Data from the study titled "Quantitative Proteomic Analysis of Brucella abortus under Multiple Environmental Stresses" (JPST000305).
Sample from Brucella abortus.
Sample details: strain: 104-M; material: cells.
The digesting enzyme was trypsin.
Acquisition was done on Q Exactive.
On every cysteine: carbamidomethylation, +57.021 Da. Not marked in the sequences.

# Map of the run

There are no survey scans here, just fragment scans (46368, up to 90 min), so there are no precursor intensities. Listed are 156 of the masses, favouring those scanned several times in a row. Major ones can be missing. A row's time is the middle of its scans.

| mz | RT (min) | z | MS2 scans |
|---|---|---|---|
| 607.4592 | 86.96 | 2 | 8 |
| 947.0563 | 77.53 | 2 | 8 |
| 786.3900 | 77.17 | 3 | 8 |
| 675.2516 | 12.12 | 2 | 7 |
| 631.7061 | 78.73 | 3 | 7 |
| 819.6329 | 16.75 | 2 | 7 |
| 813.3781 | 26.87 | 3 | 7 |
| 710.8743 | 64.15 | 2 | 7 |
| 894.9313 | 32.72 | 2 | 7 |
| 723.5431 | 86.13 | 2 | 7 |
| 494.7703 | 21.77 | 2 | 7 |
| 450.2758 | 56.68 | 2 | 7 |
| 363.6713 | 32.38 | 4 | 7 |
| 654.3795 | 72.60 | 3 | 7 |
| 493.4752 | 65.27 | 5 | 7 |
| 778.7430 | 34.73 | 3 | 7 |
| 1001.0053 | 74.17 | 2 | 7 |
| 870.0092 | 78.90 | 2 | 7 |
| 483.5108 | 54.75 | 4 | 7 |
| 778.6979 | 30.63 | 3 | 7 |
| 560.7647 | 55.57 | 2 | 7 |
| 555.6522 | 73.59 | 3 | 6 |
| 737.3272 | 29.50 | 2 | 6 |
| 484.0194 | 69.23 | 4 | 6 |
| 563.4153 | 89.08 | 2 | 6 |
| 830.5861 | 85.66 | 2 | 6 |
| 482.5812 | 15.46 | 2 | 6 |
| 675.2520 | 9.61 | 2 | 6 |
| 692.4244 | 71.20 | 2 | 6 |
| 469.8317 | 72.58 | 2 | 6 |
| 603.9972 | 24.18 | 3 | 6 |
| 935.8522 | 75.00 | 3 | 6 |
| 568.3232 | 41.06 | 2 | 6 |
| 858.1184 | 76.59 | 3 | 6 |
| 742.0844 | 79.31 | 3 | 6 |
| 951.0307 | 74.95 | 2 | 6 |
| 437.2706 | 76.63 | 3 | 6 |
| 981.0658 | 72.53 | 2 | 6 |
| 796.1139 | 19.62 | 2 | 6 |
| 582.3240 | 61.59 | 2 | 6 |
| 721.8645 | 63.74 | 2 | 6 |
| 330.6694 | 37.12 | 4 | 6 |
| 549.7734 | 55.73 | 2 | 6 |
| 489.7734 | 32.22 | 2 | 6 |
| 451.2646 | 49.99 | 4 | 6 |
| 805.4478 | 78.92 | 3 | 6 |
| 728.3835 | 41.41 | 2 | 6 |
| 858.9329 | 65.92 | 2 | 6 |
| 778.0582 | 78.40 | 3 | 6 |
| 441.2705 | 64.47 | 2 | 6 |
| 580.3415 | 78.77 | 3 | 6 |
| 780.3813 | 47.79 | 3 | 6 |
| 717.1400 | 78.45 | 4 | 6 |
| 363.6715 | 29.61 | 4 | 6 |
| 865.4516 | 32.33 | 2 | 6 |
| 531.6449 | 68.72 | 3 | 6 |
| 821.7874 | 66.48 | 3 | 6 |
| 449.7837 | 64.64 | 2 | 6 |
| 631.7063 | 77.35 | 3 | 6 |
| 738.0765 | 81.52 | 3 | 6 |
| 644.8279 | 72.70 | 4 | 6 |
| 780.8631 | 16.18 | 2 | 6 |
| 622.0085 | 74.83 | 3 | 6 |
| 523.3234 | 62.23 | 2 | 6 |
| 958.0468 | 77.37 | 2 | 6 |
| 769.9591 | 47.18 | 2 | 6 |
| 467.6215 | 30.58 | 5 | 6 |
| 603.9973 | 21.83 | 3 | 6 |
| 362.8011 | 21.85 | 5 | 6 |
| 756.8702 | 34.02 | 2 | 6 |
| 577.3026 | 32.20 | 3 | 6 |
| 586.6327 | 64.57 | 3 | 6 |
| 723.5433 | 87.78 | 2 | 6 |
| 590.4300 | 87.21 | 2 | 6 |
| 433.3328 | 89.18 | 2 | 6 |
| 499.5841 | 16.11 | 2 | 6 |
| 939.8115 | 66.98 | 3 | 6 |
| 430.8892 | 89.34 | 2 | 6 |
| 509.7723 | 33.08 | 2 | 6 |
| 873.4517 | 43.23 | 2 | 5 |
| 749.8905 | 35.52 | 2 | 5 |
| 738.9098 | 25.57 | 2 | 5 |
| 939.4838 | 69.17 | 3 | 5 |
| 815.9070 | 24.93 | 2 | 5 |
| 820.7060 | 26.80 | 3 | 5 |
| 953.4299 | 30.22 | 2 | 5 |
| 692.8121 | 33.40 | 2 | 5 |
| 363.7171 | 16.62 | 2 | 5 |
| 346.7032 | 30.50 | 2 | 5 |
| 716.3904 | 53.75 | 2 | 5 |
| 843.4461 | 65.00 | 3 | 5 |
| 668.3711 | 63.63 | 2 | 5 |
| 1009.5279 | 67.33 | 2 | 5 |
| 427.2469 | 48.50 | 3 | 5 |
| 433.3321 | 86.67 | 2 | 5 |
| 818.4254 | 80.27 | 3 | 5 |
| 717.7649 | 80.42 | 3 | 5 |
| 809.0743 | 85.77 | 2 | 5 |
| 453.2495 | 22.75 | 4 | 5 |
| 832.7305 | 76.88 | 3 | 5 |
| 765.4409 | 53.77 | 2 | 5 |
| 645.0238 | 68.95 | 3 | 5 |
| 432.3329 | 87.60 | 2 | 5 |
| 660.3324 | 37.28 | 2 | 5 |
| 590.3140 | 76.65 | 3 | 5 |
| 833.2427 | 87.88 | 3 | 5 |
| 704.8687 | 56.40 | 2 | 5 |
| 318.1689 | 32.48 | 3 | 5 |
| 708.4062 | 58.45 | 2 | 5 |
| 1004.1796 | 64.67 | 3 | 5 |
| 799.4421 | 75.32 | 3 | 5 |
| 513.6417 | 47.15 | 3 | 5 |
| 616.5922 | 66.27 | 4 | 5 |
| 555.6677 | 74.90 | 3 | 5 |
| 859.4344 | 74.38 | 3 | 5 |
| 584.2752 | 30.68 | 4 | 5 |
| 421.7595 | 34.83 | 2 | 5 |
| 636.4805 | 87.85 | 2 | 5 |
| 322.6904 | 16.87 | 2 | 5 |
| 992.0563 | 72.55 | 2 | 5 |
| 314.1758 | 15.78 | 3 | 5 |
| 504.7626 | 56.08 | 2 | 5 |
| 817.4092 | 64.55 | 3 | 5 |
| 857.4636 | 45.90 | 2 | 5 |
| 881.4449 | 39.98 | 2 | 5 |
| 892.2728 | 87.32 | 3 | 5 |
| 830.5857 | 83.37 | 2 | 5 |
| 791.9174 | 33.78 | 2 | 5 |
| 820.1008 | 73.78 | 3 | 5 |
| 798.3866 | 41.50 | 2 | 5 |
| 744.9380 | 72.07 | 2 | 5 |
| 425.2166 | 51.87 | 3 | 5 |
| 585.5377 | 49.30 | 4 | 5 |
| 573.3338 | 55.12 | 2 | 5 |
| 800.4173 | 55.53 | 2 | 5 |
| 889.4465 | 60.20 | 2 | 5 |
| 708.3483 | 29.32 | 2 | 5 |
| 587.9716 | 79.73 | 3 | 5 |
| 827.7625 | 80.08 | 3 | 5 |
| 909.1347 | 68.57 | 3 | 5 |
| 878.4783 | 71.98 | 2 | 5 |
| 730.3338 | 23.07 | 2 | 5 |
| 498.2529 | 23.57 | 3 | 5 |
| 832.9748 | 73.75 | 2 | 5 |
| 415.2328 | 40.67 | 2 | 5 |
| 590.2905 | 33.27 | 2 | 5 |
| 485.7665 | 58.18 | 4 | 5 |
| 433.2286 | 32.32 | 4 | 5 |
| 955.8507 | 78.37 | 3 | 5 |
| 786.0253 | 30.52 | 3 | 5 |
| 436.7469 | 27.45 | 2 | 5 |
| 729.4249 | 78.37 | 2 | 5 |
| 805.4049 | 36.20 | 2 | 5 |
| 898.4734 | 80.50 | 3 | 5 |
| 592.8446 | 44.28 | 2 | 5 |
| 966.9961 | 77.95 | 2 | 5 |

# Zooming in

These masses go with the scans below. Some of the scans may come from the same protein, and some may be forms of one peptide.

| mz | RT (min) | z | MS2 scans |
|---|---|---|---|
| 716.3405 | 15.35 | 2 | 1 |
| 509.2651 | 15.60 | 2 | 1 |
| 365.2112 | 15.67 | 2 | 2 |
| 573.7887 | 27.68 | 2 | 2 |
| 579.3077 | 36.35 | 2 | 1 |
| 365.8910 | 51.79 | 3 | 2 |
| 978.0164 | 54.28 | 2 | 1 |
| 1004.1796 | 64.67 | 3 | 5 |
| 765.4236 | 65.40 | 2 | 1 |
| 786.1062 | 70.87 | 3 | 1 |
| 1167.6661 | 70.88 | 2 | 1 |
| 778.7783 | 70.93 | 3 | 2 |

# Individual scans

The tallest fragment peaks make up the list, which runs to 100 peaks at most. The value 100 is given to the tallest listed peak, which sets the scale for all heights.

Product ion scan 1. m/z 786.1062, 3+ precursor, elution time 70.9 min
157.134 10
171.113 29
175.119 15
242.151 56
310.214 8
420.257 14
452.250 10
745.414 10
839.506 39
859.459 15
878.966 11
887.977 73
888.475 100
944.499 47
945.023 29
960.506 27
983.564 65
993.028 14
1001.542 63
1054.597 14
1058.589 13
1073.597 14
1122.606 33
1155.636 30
Assigned peaks:
  175.119 y1
  839.506 y7
  420.257 y7^2+
  983.564 y9
  1054.597 y10
  1155.636 y11
  859.459 y16^2+
  887.977 y17^2+
  944.499 y18^2+
  1001.542 y19^2+
  171.113 b2
  242.151 b3
  960.506 b10
  1073.597 b11
  878.966 y17-18^2+
  993.028 y19-17^2+
  452.250 b5-17
  888.475 y17^2+ 13C
Likeliest peptide: LGALNLGEVALQTAGSPNQVLIR with a sodium ion in place of a proton (+21.982 Da) (unlocalised) (fairly high)
Protein: Multifunctional fusion protein (secF, Q57CH6)

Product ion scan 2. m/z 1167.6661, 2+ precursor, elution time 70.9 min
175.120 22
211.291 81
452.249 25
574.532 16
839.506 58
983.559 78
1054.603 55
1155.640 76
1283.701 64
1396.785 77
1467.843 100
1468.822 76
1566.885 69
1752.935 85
Relative to scan 1, the neutral mass is about 21.98 Da lighter. Shared peaks include scan 1's y1, y7, y9, y10 and y11.
Assigned peaks:
  175.120 y1
  839.506 y7
  983.559 y9
  1054.603 y10
  1155.640 y11
  1283.701 y12
  1396.785 y13
  1467.843 y14
  1566.885 y15
  1752.935 y17
  452.249 b5-17
Likeliest peptide: LGALNLGEVALQTAGSPNQVLIR (fairly high)
Protein: Multifunctional fusion protein (secF, Q57CH6)

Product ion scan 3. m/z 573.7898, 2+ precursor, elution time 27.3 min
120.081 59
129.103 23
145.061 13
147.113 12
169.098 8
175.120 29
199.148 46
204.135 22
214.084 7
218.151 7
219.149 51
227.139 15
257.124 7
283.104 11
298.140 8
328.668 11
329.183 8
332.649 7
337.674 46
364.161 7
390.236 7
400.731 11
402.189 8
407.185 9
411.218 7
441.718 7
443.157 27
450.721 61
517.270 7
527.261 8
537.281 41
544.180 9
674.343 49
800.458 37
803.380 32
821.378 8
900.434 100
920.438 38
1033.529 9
Assigned peaks:
  175.120 y1
  537.281 y4
  674.343 y5
  337.674 y5^2+
  803.380 y6
  402.189 y6^2+
  900.434 y7
  450.721 y7^2+
  328.668 y5-18^2+
  441.718 y7-18^2+
  219.149 a2
  364.161 int PEH
  120.081 imm. F
Likeliest peptide: FVPEHTNFR (high)
Protein: Multifunctional fusion protein (secF, Q57CH6)

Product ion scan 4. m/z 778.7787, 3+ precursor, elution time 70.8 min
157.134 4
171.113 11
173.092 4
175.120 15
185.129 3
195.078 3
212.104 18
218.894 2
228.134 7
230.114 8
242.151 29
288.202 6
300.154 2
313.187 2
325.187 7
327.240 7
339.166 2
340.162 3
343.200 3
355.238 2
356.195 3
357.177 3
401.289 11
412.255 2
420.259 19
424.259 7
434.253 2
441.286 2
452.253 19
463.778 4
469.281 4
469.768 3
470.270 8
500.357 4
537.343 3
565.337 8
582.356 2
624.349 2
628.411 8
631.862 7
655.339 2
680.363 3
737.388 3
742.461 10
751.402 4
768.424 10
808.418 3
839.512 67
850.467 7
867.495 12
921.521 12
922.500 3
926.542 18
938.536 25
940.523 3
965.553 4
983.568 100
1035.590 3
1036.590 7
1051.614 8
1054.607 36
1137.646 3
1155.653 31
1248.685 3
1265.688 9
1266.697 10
The same neutral mass as scan 2, at another charge and at about the same time. Shared peaks include scan 2's y1, y7, y9, y10 and y11.
Assigned peaks:
  175.120 y1
  288.202 y2
  401.289 y3
  500.357 y4
  628.411 y5
  742.461 y6
  839.512 y7
  420.259 y7^2+
  926.542 y8
  463.778 y8^2+
  983.568 y9
  1054.607 y10
  1155.653 y11
  171.113 b2
  242.151 b3
  355.238 b4
  469.281 b5
  582.356 b6
  768.424 b8
  867.495 b9
  938.536 b10
  1051.614 b11
  965.553 y9-18
  1036.590 y10-18
  1137.646 y11-18
  1265.688 y12-18
  1266.697 y12-17
  452.253 b5-17
  565.337 b6-17
  751.402 b8-17
  850.467 b9-17
  921.521 b10-17
  327.240 a4
  441.286 a5
  157.134 int AL-28
  173.092 int TA
  185.129 int AL
  212.104 int PN
  228.134 int LN
  230.114 int QT
  300.154 int LGE
  313.187 int ALQ
  325.187 int LQT-18
  340.162 int PNQ
  343.200 int LQT
  356.195 int GALN
  357.177 int GEVA
  412.255 int ALNL
Likeliest peptide: LGALNLGEVALQTAGSPNQVLIR (high)
Protein: Multifunctional fusion protein (secF, Q57CH6)

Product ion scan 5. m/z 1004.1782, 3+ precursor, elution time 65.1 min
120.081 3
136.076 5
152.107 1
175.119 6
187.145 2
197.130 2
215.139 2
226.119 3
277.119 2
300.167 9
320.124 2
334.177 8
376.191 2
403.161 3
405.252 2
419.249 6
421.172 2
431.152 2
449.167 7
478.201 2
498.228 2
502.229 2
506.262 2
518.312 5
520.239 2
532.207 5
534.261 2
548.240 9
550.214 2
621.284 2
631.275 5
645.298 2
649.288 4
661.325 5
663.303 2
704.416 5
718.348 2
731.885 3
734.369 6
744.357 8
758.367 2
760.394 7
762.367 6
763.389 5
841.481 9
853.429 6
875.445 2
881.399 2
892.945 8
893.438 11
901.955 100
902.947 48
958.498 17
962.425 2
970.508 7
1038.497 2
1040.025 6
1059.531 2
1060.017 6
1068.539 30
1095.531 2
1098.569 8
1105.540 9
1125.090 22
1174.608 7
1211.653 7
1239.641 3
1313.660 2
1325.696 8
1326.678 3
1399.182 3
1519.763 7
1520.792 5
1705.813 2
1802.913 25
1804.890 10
Assigned peaks: no ion series assigned
Likeliest peptide: none found

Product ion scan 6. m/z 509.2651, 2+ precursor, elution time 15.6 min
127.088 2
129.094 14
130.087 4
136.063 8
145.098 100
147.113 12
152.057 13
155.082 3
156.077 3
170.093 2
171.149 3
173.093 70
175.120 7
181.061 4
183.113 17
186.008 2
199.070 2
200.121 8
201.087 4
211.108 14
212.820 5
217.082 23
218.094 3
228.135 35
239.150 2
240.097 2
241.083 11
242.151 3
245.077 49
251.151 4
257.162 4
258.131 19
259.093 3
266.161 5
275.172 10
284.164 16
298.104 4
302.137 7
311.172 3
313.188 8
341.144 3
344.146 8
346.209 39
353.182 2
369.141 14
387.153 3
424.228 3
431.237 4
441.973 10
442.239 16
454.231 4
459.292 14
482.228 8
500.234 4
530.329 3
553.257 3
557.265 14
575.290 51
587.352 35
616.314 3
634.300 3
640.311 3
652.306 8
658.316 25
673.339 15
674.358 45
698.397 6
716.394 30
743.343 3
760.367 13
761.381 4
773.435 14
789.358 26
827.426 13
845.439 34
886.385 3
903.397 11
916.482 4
Assigned peaks:
  147.113 y1
  275.172 y2
  346.209 y3
  459.292 y4
  530.329 y5
  587.352 y6
  716.394 y7
  845.439 y8
  916.482 y9
  173.093 b2
  302.137 b3
  130.087 y1-17
  257.162 y2-18
  827.426 y8-18
  155.082 b2-18
  145.098 a2
  242.151 int GAI
  313.188 int IAQ
  387.153 int AEEG
Likeliest peptide: TAEEGAIAQK (high)
Protein: Multifunctional fusion protein (secF, Q57CH6)

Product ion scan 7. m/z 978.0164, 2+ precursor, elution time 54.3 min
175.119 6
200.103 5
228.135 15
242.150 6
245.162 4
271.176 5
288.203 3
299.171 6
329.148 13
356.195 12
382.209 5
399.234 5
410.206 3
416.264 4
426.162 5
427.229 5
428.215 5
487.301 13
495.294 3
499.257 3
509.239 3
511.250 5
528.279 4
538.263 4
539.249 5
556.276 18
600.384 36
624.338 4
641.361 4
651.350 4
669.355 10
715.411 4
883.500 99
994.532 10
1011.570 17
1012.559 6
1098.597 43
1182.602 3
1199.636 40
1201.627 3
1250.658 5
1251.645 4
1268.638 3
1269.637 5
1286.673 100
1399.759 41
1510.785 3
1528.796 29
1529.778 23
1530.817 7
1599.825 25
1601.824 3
Assigned peaks:
  175.119 y1
  288.203 y2
  416.264 y3
  487.301 y4
  600.384 y5
  715.411 y6
  883.500 y8
  1011.570 y9
  1098.597 y10
  1199.636 y11
  1286.673 y12
  1399.759 y13
  1528.796 y14
  1599.825 y15
  228.135 b3
  356.195 b4
  427.229 b5
  556.276 b6
  669.355 b7
  271.176 y2-17
  399.234 y3-17
  994.532 y9-17
  1182.602 y11-17
  1269.637 y12-17
  1510.785 y14-18
  410.206 b5-17
  538.263 b6-18
  539.249 b6-17
  651.350 b7-18
  528.279 a6
  641.361 a7
  200.103 int QA
  242.150 int IQ
  299.171 int GIQ
  329.148 int QAE
  428.215 int DLAQ
Likeliest peptide: GGIQAEISTSQPADLAQLR (high)
Protein: Multifunctional fusion protein (secF, Q57CH6)

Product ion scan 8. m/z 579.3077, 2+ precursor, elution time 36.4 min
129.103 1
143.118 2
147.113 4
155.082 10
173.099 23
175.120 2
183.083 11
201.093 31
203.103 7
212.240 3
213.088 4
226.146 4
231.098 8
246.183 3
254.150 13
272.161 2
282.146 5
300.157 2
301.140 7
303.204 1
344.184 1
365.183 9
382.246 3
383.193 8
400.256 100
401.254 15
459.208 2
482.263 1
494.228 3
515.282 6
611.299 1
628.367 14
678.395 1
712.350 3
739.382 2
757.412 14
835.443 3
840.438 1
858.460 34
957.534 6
Assigned peaks:
  147.113 y1
  246.183 y2
  303.204 y3
  400.256 y4
  515.282 y5
  628.367 y6
  757.412 y7
  858.460 y8
  957.534 y9
  300.157 b3
  129.103 y1-18
  382.246 y4-18
  282.146 b3-18
  383.193 b4-18
  272.161 a3
  155.082 int PG
  203.103 int TE-28
  213.088 int DP
  231.098 int TE
  254.150 int PGV
  344.184 int TEL
  459.208 int TELD
Likeliest peptide: EAVTELDPGVK (high)
Protein: Multifunctional fusion protein (secF, Q57CH6)

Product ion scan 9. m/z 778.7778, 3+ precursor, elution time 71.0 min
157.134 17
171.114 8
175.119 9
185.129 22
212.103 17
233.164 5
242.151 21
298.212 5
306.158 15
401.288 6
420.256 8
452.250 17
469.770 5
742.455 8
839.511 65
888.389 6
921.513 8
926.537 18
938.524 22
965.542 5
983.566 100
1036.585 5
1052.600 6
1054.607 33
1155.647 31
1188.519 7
The same precursor as scan 4 and at about the same time. Shared peaks include that scan's y3, y6, y7, y7^2+, y8, y9, y10 and y11.
Assigned peaks:
  175.119 y1
  401.288 y3
  742.455 y6
  839.511 y7
  420.256 y7^2+
  926.537 y8
  983.566 y9
  1054.607 y10
  1155.647 y11
  171.114 b2
  242.151 b3
  938.524 b10
  965.542 y9-18
  1036.585 y10-18
  452.250 b5-17
  921.513 b10-17
  157.134 int AL-28
  185.129 int AL
  212.103 int PN
Likeliest peptide: LGALNLGEVALQTAGSPNQVLIR (high)
Protein: Multifunctional fusion protein (secF, Q57CH6)

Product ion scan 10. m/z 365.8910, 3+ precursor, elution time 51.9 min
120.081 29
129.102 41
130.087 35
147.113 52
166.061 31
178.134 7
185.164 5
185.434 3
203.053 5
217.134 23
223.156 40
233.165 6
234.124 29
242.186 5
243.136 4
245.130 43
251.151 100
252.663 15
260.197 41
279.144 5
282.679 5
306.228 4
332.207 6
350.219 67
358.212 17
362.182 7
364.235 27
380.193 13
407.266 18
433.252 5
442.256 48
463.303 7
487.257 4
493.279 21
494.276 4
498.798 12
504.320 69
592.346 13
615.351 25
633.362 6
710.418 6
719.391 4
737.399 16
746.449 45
Assigned peaks:
  147.113 y1
  260.197 y2
  407.266 y3
  504.320 y4
  252.663 y4^2+
  633.362 y5
  746.449 y6
  442.256 y7^2+
  498.798 y8^2+
  350.219 b3
  463.303 b4
  592.346 b5
  129.102 y1-18
  130.087 y1-17
  242.186 y2-18
  615.351 y5-18
  433.252 y7-18^2+
  332.207 b3-18
  185.164 a2
  217.134 int PF-28
  223.156 int LH-28
  243.136 int IE
  245.130 int PF
  251.151 int LH
  358.212 int PFL
  362.182 int HIE-18
  364.235 int LHI
  380.193 int HIE
  487.257 int IEPF
  493.279 int LHIE
  120.081 imm. F
Likeliest peptide: VLHIEPFLK (high)
Protein: Multifunctional fusion protein (secF, Q57CH6)

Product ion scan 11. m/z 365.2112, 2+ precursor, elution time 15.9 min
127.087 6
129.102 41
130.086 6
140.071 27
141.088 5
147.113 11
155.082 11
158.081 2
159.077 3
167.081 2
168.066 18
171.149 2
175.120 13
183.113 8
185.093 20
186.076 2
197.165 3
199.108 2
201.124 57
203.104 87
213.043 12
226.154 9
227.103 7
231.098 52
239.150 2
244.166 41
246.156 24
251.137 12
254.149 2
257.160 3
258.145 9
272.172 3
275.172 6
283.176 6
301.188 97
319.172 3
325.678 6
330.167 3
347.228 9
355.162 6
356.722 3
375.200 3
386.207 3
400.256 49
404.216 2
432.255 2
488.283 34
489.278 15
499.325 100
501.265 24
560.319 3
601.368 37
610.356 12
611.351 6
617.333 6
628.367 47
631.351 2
Assigned peaks:
  147.113 y1
  244.166 y2
  301.188 y3
  400.256 y4
  499.325 y5
  628.367 y6
  231.098 b2
  330.167 b3
  129.102 y1-18
  130.086 y1-17
  226.154 y2-18
  283.176 y3-18
  610.356 y6-18
  203.104 a2
  127.087 int GP-28
  155.082 int GP
  254.149 int VGP
Likeliest peptide: TEVVGPK (high)
Protein: Multifunctional fusion protein (secF, Q57CH6)

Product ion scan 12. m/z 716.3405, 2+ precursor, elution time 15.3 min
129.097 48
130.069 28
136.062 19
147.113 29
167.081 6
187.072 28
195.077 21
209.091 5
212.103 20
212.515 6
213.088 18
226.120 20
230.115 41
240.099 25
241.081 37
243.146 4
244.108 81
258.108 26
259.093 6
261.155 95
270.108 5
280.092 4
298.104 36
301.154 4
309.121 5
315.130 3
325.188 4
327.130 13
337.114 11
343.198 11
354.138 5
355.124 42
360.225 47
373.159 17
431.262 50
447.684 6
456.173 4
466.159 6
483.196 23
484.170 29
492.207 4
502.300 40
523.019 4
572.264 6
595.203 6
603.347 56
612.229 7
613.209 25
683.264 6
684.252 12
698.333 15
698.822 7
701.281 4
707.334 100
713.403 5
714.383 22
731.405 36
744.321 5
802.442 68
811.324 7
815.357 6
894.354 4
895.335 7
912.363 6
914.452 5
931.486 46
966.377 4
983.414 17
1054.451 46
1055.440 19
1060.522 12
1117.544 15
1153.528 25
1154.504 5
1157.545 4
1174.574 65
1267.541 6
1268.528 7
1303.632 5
Assigned peaks:
  147.113 y1
  261.155 y2
  360.225 y3
  431.262 y4
  502.300 y5
  603.347 y6
  731.405 y7
  802.442 y8
  931.486 y9
  1060.522 y10
  1117.544 y11
  1174.574 y12
  258.108 b2
  315.130 b3
  701.281 b7
  243.146 y2-18
  343.198 y3-17
  714.383 y7-17
  914.452 y9-17
  1157.545 y12-17
  240.099 b2-18
  241.081 b2-17
  298.104 b3-17
  354.138 b4-18
  355.124 b4-17
  484.170 b5-17
  612.229 b6-18
  613.209 b6-17
  683.264 b7-18
  684.252 b7-17
  811.324 b8-18
  912.363 b9-18
  983.414 b10-18
  1054.451 b11-18
  1154.504 b12-17
  230.115 a2
  707.334 prec-18^2+
  187.072 int EG
  259.093 int EE
Likeliest peptide: QEGGEEAQTAAVNK (high)
Protein: Multifunctional fusion protein (secF, Q57CH6)

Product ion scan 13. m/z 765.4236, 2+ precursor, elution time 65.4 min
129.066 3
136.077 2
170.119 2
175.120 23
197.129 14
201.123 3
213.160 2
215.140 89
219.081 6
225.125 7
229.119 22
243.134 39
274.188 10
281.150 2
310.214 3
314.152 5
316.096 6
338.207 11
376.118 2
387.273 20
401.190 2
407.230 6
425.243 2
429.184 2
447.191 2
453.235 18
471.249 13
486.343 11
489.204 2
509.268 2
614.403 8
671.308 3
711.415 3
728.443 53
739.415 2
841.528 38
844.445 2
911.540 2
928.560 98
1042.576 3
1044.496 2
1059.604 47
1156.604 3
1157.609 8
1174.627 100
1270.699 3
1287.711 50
Assigned peaks:
  175.120 y1
  274.188 y2
  387.273 y3
  486.343 y4
  614.403 y5
  728.443 y6
  841.528 y7
  928.560 y8
  1059.604 y9
  1174.627 y10
  1287.711 y11
  243.134 b2
  471.249 b4
  1044.496 b9
  711.415 y6-17
  911.540 y8-17
  1042.576 y9-17
  1157.609 y10-17
  1270.699 y11-17
  225.125 b2-18
  338.207 b3-18
  453.235 b4-18
  671.308 b6-18
  215.140 a2
  201.123 int SI
  213.160 int VL
  219.081 int MS
  229.119 int ID
  447.191 int IDMS
Likeliest peptide: EIIDMSINQVLVR (high)
Protein: Multifunctional fusion protein (secF, Q57CH6)

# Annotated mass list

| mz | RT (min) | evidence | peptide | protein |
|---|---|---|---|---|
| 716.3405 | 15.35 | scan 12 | QEGGEEAQTAAVNK | secF |
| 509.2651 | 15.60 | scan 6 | TAEEGAIAQK | secF |
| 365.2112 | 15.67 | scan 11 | TEVVGPK | secF |
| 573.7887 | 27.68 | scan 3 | FVPEHTNFR | secF |
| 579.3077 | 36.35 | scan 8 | EAVTELDPGVK | secF |
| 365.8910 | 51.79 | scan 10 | VLHIEPFLK | secF |
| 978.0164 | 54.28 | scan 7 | GGIQAEISTSQPADLAQLR | secF |
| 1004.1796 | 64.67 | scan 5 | unknown | - |
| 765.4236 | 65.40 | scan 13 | EIIDMSINQVLVR | secF |
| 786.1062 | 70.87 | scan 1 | LGALNLGEVALQTAGSPNQVLIR and a sodium ion in place of a proton (+21.982 Da), position not fixed by the fragments | secF |
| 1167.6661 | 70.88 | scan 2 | LGALNLGEVALQTAGSPNQVLIR | secF |
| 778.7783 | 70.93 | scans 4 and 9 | LGALNLGEVALQTAGSPNQVLIR | secF |

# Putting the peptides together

- Scans 1, 2, 3, 4, 6, 7, 8, 9, 10, 11, 12 and 13: 9 peptides of Multifunctional fusion protein (secF, Q57CH6). These scans cover residues 525-542, 578-596, 599-621, 625-638, 641-651, 655-661, 759-771 and 836-845 of its 845 residues.